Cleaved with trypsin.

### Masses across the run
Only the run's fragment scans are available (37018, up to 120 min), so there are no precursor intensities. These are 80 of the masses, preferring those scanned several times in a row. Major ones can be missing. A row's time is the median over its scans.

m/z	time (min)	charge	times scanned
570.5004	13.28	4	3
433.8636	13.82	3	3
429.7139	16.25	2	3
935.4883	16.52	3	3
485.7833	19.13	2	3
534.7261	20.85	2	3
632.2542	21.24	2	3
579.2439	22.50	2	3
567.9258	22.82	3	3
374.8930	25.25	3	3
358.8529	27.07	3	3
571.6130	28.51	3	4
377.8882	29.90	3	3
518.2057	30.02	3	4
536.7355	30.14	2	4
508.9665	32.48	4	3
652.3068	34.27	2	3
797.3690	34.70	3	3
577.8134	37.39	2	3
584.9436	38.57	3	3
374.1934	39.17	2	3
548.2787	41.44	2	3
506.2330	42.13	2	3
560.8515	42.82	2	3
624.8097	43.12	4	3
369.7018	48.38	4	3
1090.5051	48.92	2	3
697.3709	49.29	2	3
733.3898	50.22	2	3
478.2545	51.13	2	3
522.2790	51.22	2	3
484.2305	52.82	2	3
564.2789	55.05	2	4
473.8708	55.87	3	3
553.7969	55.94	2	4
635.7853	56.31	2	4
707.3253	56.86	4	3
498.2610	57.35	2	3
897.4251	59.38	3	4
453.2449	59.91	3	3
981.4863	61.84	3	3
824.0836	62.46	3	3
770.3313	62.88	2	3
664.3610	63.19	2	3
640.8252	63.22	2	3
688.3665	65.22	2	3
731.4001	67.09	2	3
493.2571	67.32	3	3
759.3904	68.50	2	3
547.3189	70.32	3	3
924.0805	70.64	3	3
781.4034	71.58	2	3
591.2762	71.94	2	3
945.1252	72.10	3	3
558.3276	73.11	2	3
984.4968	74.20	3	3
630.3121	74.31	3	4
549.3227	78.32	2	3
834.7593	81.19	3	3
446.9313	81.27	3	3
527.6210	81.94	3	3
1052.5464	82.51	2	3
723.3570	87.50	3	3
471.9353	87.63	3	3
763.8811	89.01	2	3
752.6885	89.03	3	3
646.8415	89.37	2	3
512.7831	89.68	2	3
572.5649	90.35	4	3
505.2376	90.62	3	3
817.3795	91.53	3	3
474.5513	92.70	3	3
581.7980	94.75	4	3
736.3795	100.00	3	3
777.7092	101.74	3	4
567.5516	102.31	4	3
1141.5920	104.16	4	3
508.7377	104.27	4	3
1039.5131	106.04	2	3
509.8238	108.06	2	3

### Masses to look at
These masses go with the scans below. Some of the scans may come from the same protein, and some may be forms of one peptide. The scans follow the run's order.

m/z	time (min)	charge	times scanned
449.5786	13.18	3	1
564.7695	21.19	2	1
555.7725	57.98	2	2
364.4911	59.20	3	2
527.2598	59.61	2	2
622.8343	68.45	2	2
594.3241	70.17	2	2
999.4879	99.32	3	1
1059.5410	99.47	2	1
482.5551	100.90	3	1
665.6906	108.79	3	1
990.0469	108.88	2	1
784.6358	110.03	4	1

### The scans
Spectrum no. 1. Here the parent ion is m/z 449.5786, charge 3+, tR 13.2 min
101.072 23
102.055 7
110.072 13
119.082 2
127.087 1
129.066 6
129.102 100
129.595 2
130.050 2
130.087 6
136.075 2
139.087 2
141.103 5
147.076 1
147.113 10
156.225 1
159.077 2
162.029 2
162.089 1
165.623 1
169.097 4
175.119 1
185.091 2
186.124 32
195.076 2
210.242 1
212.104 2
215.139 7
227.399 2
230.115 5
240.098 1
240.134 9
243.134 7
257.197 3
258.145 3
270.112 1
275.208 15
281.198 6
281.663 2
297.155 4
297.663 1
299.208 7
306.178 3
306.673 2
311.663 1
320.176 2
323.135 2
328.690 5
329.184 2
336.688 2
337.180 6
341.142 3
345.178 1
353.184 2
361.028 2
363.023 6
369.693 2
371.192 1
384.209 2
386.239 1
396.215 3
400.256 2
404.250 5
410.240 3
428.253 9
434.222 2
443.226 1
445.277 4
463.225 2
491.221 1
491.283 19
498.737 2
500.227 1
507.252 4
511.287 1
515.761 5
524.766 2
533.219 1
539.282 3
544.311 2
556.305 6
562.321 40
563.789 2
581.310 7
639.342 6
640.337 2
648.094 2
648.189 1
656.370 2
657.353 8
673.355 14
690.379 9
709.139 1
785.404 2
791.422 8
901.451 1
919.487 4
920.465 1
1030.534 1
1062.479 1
Identified fragments:
147.113,y1 +K
275.208,y2 +K
404.250,y3 +E
491.283,y4 +S
562.321,y5 +A
281.663,y5++
690.379,y6 +Q
791.422,y7 +T
396.215,y7++
919.487,y8 +Q
524.766,y9++ +E
581.310,y10++ +I
186.124,b2 +GK
299.208,b3 +I
428.253,b4 +E
556.305,b5 +Q
657.353,b6 +T
329.184,b6++
785.404,b7 +Q
129.102,y1-H2O
130.087,y1-NH3
257.197,y2-H2O
129.595,y2-NH3++
386.239,y3-H2O
544.311,y5-H2O
673.355,y6-NH3
336.688,y6-H2O++
337.180,y6-NH3++
515.761,y9-H2O++
169.097,b2-NH3
281.198,b3-H2O
141.103,b3-H2O++
410.240,b4-H2O
539.282,b5-NH3
639.342,b6-H2O
640.337,b6-NH3
320.176,b6-H2O++
384.209,b7-H2O++
400.256,a4
159.077,internal AS
212.104,internal QT-H2O
215.139,internal IE-CO
230.115,internal QT
240.134,internal EK-H2O
243.134,internal IE
258.145,internal EK
345.178,internal SEK
353.184,internal IEQ-H2O
371.192,internal IEQ
101.072,imm(Q)
102.055,imm(E)
Candidates:
#1 GKIEQTQASEKK (confidence 90%)

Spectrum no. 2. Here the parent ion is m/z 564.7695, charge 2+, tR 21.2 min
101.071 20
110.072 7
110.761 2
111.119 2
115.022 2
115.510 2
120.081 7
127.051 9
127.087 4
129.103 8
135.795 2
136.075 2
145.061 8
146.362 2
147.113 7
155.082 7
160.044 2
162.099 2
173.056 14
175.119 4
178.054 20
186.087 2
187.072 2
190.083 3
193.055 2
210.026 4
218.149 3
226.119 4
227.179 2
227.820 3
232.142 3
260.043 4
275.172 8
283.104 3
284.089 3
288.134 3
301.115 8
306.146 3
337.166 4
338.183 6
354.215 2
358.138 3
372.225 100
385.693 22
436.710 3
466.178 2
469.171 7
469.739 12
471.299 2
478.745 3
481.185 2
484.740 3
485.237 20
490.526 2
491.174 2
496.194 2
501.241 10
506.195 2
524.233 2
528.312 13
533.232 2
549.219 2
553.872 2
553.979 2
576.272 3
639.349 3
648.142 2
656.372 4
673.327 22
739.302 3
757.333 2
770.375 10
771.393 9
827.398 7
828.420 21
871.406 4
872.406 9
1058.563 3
Identified fragments:
147.113,y1 +K
218.149,y2 +A
275.172,y3 +G
372.225,y4 +P
471.299,y5 +V
528.312,y6 +G
656.372,y7 +Q
771.393,y8 +D
828.420,y9 +G
478.745,y10++ +Q
173.056,b2 +GD
301.115,b3 +Q
358.138,b4 +G
129.103,y1-H2O
354.215,y4-H2O
639.349,y7-NH3
469.739,y10-H2O++
283.104,b3-H2O
284.089,b3-NH3
739.302,b8-H2O
145.061,a2
127.087,internal PG-CO
155.082,internal PG
186.087,internal QG
226.119,internal PGA
101.071,imm(Q)
Candidates:
#1 GDQGDQGVPGAK (confidence 99%)

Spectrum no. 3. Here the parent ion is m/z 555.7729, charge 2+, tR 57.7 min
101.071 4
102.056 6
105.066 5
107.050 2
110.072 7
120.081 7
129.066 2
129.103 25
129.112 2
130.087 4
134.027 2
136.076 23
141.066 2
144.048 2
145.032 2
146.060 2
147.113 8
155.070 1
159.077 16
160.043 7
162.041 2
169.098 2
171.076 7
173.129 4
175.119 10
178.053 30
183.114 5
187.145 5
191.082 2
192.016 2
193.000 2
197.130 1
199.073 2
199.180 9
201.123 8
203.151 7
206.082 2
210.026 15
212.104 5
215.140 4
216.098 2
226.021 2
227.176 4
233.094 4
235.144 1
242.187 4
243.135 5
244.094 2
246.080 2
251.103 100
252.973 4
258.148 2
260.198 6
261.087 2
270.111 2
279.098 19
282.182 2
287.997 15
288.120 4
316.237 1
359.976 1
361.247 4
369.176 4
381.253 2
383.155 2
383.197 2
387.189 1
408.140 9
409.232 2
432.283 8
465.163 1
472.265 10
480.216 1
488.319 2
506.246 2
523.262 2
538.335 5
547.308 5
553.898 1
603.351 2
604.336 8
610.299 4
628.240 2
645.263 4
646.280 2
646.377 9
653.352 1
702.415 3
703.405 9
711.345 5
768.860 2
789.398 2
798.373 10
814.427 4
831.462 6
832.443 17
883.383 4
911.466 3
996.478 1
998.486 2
Identified fragments:
147.113,y1 +K
260.198,y2 +L
361.247,y3 +T
432.283,y4 +A
547.308,y5 +D
646.377,y6 +V
832.443,y7 +E(+57.02)
279.098,b2 +DY
465.163,b3 +E(+57.02)
129.103,y1-H2O
130.087,y1-NH3
242.187,y2-H2O
814.427,y7-H2O
261.087,b2-H2O
251.103,a2
270.111,internal DAT-H2O
288.120,internal DAT
387.189,internal VDAT
136.076,imm(Y)
Candidates:
#1 DYE(+57.02)VDATLK (confidence 50%)
#2 DYEVD(+57.02)ATLK (confidence 25%)
#3 none of these (confidence 25%)
Same sequence; the site is what is uncertain.

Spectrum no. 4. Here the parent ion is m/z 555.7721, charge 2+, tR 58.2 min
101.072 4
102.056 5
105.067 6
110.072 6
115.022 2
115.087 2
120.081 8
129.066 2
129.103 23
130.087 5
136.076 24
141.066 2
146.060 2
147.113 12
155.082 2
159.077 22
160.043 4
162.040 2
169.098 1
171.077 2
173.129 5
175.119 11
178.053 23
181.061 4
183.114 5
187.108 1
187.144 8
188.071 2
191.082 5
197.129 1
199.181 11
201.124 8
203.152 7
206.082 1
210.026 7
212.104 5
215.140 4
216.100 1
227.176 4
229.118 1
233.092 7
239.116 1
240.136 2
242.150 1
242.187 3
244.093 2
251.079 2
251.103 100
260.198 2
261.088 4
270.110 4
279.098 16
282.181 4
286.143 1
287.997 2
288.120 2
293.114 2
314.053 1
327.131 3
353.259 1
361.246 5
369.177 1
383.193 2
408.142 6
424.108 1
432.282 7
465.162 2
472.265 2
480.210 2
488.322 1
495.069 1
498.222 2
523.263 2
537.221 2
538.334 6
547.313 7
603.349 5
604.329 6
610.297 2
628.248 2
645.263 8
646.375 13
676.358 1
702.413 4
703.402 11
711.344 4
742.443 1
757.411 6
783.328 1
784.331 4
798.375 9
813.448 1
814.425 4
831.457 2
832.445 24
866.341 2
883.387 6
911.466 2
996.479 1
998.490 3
Identified fragments:
147.113,y1 +K
260.198,y2 +L
361.246,y3 +T
432.282,y4 +A
604.329,y5 +D(+57.02)
703.402,y6 +V
832.445,y7 +E
279.098,b2 +DY
408.142,b3 +E
129.103,y1-H2O
130.087,y1-NH3
242.187,y2-H2O
814.425,y7-H2O
261.088,b2-H2O
251.103,a2
102.056,imm(E)
136.076,imm(Y)
Candidates:
#1 DYEVD(+57.02)ATLK (confidence 45%)
#2 DYE(+57.02)VDATLK (confidence 25%)
#3 none of these (confidence 30%)
Same sequence; the site is what is uncertain.

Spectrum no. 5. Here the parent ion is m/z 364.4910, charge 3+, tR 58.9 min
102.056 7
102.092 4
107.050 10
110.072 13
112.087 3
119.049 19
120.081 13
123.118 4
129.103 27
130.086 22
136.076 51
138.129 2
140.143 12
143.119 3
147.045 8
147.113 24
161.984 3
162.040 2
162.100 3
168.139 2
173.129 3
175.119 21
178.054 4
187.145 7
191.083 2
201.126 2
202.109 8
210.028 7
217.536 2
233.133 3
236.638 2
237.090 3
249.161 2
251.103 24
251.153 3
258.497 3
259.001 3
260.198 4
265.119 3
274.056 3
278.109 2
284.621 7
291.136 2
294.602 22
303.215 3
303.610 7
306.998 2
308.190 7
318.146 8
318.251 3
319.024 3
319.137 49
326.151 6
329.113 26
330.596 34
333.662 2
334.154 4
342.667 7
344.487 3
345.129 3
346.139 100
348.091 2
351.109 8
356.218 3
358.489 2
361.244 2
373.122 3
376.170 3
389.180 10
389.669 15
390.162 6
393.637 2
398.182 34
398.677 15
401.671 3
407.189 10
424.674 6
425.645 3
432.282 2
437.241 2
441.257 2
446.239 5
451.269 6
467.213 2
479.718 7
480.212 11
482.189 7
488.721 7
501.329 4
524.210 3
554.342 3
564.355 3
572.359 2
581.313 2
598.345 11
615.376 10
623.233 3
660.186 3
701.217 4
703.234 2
Identified fragments:
147.113,y1 +K
260.198,y2 +L
361.244,y3 +T
432.282,y4 +A
342.667,y6++ +VD(+37.95)
407.189,y7++ +E
488.721,y8++ +Y
326.151,y8+++
660.186,b5
129.103,y1-H2O
130.086,y1-NH3
284.621,y5-NH3++
333.662,y6-H2O++
334.154,y6-NH3++
398.182,y7-H2O++
398.677,y7-NH3++
479.718,y8-H2O++
480.212,y8-NH3++
251.103,a2
358.489,prec-H2O+++
102.056,imm(E)
136.076,imm(Y)
Candidates:
#1 DYEVDATLK and a calcium ion in place of two protons (+37.947 Da), position not fixed by the fragments (confidence 90%)

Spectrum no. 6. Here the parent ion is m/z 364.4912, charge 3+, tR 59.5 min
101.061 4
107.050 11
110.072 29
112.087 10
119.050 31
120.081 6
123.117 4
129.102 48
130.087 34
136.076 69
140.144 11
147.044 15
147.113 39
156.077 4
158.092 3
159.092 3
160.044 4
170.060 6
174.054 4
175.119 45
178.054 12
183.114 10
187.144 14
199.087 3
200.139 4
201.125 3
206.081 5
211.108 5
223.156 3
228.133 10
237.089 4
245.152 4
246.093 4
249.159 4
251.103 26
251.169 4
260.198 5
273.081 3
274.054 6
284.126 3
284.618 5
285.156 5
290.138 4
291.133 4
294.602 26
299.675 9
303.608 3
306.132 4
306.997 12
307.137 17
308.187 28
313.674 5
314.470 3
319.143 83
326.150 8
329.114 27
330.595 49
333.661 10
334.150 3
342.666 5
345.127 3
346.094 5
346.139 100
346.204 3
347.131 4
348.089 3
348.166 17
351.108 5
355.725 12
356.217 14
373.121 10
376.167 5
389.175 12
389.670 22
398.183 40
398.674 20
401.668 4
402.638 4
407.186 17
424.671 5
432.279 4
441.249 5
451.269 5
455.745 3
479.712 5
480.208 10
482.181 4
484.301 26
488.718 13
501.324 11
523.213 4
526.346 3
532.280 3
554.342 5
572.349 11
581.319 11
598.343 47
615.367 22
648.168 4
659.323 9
The same precursor as scan 5. Recurring here: scan 5's y1, y2, y4, y6++, y7++, y8++ and y8+++.
Identified fragments:
147.113,y1 +K
260.198,y2 +L
432.279,y4 +AT
342.666,y6++ +VD(+37.95)
407.186,y7++ +E
488.718,y8++ +Y
326.150,y8+++
129.102,y1-H2O
130.087,y1-NH3
284.126,y5-H2O++
284.618,y5-NH3++
333.661,y6-H2O++
334.150,y6-NH3++
398.183,y7-H2O++
398.674,y7-NH3++
479.712,y8-H2O++
480.208,y8-NH3++
251.103,a2
136.076,imm(Y)
Candidates:
#1 DYEVDATLK + a calcium ion in place of two protons (+37.947 Da) (site open) (confidence 90%)

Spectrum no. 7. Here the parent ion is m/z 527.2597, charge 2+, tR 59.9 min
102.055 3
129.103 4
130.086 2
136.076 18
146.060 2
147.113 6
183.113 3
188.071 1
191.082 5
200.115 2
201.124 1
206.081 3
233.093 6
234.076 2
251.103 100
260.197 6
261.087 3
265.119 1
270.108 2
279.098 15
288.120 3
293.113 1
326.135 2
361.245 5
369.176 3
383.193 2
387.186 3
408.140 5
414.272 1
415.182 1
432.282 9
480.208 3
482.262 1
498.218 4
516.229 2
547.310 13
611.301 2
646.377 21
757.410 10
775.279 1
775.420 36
Compared with scan 5, this peptide measures about 37.95 Da lighter. Shared peaks include that scan's y1, y2, y3 and y4.
Identified fragments:
147.113,y1 +K
260.197,y2 +L
361.245,y3 +T
432.282,y4 +A
547.310,y5 +D
646.377,y6 +V
775.420,y7 +E
279.098,b2 +DY
408.140,b3 +E
129.103,y1-H2O
130.086,y1-NH3
414.272,y4-H2O
757.410,y7-H2O
261.087,b2-H2O
251.103,a2
265.119,internal YE-CO
270.108,internal DAT-H2O
288.120,internal DAT
293.113,internal YE
387.186,internal VDAT
415.182,internal EVDA
102.055,imm(E)
136.076,imm(Y)
Candidates:
#1 DYEVDATLK (confidence 99%)

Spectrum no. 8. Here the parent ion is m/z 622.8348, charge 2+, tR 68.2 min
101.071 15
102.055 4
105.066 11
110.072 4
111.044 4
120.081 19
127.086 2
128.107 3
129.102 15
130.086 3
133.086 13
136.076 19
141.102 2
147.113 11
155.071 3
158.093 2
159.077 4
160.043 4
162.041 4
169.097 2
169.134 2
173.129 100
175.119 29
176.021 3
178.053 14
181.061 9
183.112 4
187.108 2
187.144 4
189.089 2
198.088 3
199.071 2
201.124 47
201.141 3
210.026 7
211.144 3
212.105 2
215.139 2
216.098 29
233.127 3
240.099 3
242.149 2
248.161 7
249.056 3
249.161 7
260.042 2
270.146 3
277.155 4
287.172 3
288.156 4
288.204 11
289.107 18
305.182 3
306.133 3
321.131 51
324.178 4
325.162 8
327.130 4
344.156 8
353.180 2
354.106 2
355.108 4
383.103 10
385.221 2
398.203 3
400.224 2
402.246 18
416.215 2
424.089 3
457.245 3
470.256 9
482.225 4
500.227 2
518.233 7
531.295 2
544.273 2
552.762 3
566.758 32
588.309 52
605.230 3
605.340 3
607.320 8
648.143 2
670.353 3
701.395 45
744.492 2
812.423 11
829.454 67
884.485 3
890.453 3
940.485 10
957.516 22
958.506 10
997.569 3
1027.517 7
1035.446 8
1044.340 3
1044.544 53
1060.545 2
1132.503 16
Identified fragments:
175.119,y1 +R
288.204,y2 +I
402.246,y3 +N
588.309,y4 +E(+57.02)
701.395,y5 +I
829.454,y6 +Q
957.516,y7 +Q
1044.544,y8 +S
201.124,b2 +SL
288.156,b3 +S
416.215,b4 +Q
544.273,b5 +Q
158.093,y1-NH3
385.221,y3-NH3
812.423,y6-NH3
940.485,y7-NH3
470.256,y7-H2O++
1027.517,y8-NH3
183.112,b2-H2O
270.146,b3-H2O
398.203,b4-H2O
173.129,a2
198.088,internal SQ-H2O
216.098,internal SQ
242.149,internal QI
344.156,internal SQQ
101.071,imm(Q)
Candidates:
#1 SLSQQIE(+57.02)NIR (confidence 75%)
#2 none of these (confidence 25%)

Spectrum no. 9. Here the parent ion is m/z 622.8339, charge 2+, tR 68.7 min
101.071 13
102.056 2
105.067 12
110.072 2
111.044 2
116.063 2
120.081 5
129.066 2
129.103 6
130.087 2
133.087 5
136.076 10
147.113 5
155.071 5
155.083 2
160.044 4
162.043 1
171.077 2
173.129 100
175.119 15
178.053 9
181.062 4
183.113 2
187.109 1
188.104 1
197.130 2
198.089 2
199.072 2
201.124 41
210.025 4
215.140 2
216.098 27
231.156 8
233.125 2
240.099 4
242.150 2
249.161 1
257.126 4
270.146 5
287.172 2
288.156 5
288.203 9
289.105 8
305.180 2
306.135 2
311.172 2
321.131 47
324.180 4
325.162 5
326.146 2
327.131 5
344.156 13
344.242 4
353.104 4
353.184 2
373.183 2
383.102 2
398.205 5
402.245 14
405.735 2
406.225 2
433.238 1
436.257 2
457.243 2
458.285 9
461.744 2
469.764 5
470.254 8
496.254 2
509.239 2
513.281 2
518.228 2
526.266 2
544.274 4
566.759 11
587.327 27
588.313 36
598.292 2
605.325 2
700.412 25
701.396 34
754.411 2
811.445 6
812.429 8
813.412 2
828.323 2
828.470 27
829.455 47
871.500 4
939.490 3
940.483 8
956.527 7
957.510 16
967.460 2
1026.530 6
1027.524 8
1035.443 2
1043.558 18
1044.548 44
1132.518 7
Identified fragments:
175.119,y1 +R
288.203,y2 +I
402.245,y3 +N
588.313,y4 +E(+57.02)
701.396,y5 +I
829.455,y6 +Q
957.510,y7 +Q
1044.548,y8 +S
201.124,b2 +SL
288.156,b3 +S
544.274,b5 +QQ
811.445,y6-H2O
812.429,y6-NH3
406.225,y6-H2O++
940.483,y7-NH3
470.254,y7-H2O++
1026.530,y8-H2O
1027.524,y8-NH3
183.113,b2-H2O
270.146,b3-H2O
398.205,b4-H2O
526.266,b5-H2O
173.129,a2
188.104,internal SQ-CO
198.089,internal SQ-H2O
216.098,internal SQ
242.150,internal QI
257.126,internal QQ
326.146,internal SQQ-H2O
344.156,internal SQQ
457.243,internal LSQQ
101.071,imm(Q)
Candidates:
#1 SLSQQIE(+57.02)NIR (confidence 90%)

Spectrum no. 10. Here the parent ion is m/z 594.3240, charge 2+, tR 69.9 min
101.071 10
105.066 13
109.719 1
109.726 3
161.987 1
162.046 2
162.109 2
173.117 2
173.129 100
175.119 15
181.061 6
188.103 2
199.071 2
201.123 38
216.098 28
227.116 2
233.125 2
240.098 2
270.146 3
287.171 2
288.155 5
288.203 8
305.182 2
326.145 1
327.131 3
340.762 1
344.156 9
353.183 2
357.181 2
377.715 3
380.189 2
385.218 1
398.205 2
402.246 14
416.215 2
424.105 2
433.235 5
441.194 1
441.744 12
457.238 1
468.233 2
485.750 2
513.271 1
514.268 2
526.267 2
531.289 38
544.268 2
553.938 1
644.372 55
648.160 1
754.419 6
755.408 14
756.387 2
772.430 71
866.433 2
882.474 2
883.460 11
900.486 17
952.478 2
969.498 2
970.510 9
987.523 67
Compared with scan 9, the neutral mass is about 57.02 Da lighter. Shared peaks include that scan's b2, b3, b5, y1, y2 and y3. Moved by the same mass: scan 9's y4 to 531.289, y5 to 644.372, y6 to 772.430, y7 to 900.486, y8 to 987.523.
Identified fragments:
175.119,y1 +R
288.203,y2 +I
402.246,y3 +N
531.289,y4 +E
644.372,y5 +I
772.430,y6 +Q
900.486,y7 +Q
987.523,y8 +S
201.123,b2 +SL
288.155,b3 +S
416.215,b4 +Q
544.268,b5 +Q
385.218,y3-NH3
754.419,y6-H2O
755.408,y6-NH3
377.715,y6-H2O++
882.474,y7-H2O
883.460,y7-NH3
441.744,y7-H2O++
485.750,y8-NH3++
270.146,b3-H2O
398.205,b4-H2O
526.267,b5-H2O
173.129,a2
188.103,internal SQ-CO
216.098,internal SQ
326.145,internal SQQ-H2O
344.156,internal SQQ
457.238,internal LSQQ
101.071,imm(Q)
Candidates:
#1 SLSQQIENIR (confidence 99%)

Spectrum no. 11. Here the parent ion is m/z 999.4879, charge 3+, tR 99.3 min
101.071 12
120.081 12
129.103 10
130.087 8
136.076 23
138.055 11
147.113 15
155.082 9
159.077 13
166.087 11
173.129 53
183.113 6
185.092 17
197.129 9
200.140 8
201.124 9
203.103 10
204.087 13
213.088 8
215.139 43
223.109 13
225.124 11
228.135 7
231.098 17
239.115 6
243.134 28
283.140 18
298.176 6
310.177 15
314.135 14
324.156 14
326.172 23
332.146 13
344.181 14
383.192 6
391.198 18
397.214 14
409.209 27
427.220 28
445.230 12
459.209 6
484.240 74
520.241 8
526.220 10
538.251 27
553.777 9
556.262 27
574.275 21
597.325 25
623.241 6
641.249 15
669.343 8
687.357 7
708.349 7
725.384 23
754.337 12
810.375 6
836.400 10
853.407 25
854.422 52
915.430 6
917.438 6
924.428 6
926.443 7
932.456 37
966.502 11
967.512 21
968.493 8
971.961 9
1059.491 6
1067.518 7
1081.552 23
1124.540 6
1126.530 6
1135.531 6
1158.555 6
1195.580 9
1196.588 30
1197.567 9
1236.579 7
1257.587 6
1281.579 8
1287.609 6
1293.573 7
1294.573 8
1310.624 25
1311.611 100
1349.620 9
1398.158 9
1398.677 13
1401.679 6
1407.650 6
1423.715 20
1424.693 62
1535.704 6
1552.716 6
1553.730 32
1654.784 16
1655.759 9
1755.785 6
Identified fragments:
166.087,y1 +F
223.109,y2 +G
324.156,y3 +T
924.428,y8
1281.579,y11 +DKN
836.400,y14++ +YQV
915.430,y16++ +TG
971.961,y17++ +L
1257.587,y22++
1398.677,y25++ +PGQ
201.124,b2 +SL
298.176,b3 +P
1158.555,b21++
1654.784,y14-NH3
183.113,b2-H2O
1407.650,b26-NH3++
173.129,a2
101.071,imm(Q)
120.081,imm(F)
136.076,imm(Y)
Candidates:
#1 SLPGQN(+0.98)EDLVLTGYQVDKNKDDELTGF (confidence 50%)
#2 SLPGQ(+0.98)NEDLVLTGYQVDKNKDDELTGF (confidence 30%)
#3 none of these (confidence 20%)
Same sequence; the site is what is uncertain.

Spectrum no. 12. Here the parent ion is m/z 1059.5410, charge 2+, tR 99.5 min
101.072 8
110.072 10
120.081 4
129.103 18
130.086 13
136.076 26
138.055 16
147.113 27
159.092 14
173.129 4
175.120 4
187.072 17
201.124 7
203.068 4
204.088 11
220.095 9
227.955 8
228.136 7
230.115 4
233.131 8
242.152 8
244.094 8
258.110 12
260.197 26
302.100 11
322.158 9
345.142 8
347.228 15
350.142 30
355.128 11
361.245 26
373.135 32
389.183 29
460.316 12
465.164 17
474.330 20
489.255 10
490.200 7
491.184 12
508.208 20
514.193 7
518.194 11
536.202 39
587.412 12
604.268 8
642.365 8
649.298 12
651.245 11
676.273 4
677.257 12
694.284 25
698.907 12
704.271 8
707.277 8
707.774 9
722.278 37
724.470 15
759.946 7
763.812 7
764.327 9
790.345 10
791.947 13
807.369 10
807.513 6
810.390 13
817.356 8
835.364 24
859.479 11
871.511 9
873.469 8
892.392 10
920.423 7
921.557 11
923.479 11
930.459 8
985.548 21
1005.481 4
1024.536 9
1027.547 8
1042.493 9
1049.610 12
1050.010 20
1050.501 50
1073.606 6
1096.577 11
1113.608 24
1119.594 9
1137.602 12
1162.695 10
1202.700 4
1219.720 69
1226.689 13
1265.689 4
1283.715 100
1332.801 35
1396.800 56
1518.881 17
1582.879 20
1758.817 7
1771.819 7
Identified fragments:
147.113,y1 +K
260.197,y2 +L
361.245,y3 +T
474.330,y4 +L
587.412,y5 +L
724.470,y6 +H
871.511,y7 +M(+15.99)
985.548,y8 +N
1113.608,y9 +Q
1226.689,y10 +L
1283.715,y11 +G
642.365,y11++
1396.800,y12 +L
698.907,y12++
1582.879,y13 +W
791.947,y13++
873.469,y14++ +Y
187.072,b2 +AD
244.094,b3 +G
373.135,b4 +E
536.202,b5 +Y
722.278,b6 +W
835.364,b7 +L
892.392,b8 +G
1005.481,b9 +L
129.103,y1-H2O
130.086,y1-NH3
807.513,y7-CH4SO
921.557,y8-CH4SO
1049.610,y9-CH4SO
1096.577,y9-NH3
1162.695,y10-CH4SO
1219.720,y11-CH4SO
1265.689,y11-H2O
1332.801,y12-CH4SO
1518.881,y13-CH4SO
759.946,y13-CH4SO++
355.128,b4-H2O
518.194,b5-H2O
704.271,b6-H2O
817.356,b7-H2O
345.142,a4
508.208,a5
694.284,a6
807.369,a7
1027.547,prec-CH4SO++
242.152,internal LQ
302.100,internal DGE
465.164,internal DGEY
101.072,imm(Q)
110.072,imm(H)
136.076,imm(Y)
159.092,imm(W)
Candidates:
#1 ADGEYWLGLQNM(+15.99)HLLTLK (confidence 99%)

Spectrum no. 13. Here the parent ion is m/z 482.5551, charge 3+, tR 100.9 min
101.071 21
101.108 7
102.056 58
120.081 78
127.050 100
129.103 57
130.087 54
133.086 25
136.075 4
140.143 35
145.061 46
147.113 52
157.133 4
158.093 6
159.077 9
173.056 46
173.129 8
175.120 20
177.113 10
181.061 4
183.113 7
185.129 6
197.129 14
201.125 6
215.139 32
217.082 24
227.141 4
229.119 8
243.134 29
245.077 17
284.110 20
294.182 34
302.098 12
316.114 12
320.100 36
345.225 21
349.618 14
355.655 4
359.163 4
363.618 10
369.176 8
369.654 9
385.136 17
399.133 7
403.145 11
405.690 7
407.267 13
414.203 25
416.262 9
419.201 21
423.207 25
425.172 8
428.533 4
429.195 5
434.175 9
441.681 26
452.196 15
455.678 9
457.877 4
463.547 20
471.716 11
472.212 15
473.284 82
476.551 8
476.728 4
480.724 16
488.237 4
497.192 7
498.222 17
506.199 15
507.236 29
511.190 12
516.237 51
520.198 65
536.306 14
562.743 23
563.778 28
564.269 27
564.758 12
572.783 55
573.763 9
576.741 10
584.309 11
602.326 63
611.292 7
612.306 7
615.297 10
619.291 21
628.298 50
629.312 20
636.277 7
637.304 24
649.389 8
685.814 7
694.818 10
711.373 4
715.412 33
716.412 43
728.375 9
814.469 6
Identified fragments:
147.113,y1 +K
294.182,y2 +F
407.267,y3 +I
536.306,y4 +E
649.389,y5 +L
480.724,y8++ +D(+37.95)SA
516.237,y9++ +A
572.783,y10++ +L
637.304,y11++ +E
694.818,y12++ +D
463.547,y12+++
173.056,b2 +GD
302.098,b3 +E
129.103,y1-H2O
130.087,y1-NH3
471.716,y8-H2O++
472.212,y8-NH3++
507.236,y9-H2O++
563.778,y10-H2O++
564.269,y10-NH3++
628.298,y11-H2O++
685.814,y12-H2O++
145.061,a2
476.551,prec-H2O+++
101.108,imm(K)
102.056,imm(E)
120.081,imm(F)
Candidates:
#1 GDELADSALEIFK with a calcium ion in place of two protons (+37.947 Da); the site is not settled (confidence 90%)

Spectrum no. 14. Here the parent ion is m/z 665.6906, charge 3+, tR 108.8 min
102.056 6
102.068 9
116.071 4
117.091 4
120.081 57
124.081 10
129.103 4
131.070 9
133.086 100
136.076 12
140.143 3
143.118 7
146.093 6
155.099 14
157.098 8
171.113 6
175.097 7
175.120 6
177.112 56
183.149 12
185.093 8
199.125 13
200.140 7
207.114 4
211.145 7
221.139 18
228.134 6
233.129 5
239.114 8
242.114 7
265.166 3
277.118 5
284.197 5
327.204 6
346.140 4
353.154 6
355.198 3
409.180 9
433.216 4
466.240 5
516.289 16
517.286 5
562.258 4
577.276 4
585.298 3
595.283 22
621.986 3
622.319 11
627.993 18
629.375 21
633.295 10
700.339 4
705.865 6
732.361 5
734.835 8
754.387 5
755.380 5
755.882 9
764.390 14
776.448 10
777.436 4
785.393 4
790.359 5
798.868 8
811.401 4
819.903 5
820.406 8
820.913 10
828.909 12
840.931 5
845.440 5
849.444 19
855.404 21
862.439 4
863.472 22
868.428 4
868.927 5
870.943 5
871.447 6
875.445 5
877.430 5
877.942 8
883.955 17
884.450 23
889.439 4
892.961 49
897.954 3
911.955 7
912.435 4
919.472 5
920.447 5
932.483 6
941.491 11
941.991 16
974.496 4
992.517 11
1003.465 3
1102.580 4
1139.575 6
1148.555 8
Identified fragments: -
Candidates: unassigned

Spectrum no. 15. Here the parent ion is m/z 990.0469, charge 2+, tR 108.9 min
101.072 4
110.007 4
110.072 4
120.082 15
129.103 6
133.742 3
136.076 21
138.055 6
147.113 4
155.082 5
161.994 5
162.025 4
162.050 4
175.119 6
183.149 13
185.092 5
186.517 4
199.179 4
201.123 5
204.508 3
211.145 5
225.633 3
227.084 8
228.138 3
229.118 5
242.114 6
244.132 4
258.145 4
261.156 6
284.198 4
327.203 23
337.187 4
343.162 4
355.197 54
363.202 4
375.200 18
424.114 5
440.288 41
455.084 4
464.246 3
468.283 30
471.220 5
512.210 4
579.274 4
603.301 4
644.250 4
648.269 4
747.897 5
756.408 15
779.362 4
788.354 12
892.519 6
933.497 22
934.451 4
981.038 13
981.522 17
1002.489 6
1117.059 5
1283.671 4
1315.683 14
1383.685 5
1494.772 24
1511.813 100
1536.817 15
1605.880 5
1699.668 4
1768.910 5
Identified fragments:
147.113,y1 +K
261.156,y2 +N
375.200,y3 +N
512.210,y4 +D(+21.98)
788.354,y6 +YL
1002.489,y8 +TL
1315.683,y11 +SLL
1511.813,y13 +PV
756.408,y13++
933.497,y17++
211.145,b2 +LP
355.197,b4 +SG
468.283,b5 +L
129.103,y1-H2O
244.132,y2-NH3
1494.772,y13-NH3
747.897,y13-NH3++
337.187,b4-H2O
183.149,a2
327.203,a4
440.288,a5
981.038,prec-H2O++
981.522,prec-NH3++
185.092,internal PS
201.123,internal SL
242.114,internal PSG
258.145,internal SGL
136.076,imm(Y)
Candidates:
#1 LPSGLPVSLLTLYLDNNK and a sodium ion in place of a proton (+21.982 Da), position not fixed by the fragments (confidence 90%)

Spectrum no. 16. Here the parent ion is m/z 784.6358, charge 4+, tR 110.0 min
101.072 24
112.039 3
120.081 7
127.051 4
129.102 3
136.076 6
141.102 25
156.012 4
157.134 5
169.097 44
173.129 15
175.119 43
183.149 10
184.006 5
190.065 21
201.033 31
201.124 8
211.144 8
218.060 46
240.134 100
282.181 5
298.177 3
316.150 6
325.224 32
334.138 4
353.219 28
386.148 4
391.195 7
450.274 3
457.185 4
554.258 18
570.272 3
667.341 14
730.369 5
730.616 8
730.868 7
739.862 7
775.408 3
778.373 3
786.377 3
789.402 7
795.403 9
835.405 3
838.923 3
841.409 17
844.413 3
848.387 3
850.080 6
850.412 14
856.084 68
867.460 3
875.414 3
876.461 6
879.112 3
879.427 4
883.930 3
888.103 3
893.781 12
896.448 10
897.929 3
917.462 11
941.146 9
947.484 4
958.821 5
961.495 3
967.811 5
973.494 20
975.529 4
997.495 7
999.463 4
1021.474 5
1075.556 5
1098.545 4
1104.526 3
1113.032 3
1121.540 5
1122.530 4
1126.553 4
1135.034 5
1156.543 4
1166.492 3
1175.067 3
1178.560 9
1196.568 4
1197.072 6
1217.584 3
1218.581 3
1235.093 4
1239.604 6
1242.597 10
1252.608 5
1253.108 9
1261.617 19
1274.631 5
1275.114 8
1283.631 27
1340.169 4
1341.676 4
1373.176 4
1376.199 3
Identified fragments: -
Candidates: no reliable match

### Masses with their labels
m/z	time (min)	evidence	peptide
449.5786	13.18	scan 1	GKIEQTQASEKK
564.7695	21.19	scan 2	GDQGDQGVPGAK
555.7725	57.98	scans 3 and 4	DYE(+57.02)VDATLK (only a guess)
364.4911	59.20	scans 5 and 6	DYEVDATLK, carrying a calcium ion in place of two protons (+37.947 Da) at an undetermined site
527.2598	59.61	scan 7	DYEVDATLK
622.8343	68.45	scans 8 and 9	SLSQQIE(+57.02)NIR
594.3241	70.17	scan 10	SLSQQIENIR
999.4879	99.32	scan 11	SLPGQN(+0.98)EDLVLTGYQVDKNKDDELTGF (uncertain)
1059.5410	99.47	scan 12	ADGEYWLGLQNM(+15.99)HLLTLK
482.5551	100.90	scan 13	GDELADSALEIFK, carrying a calcium ion in place of two protons (+37.947 Da) at an undetermined site
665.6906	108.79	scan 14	unknown
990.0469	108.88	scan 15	LPSGLPVSLLTLYLDNNK and a sodium ion in place of a proton (+21.982 Da), position not fixed by the fragments
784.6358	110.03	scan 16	unknown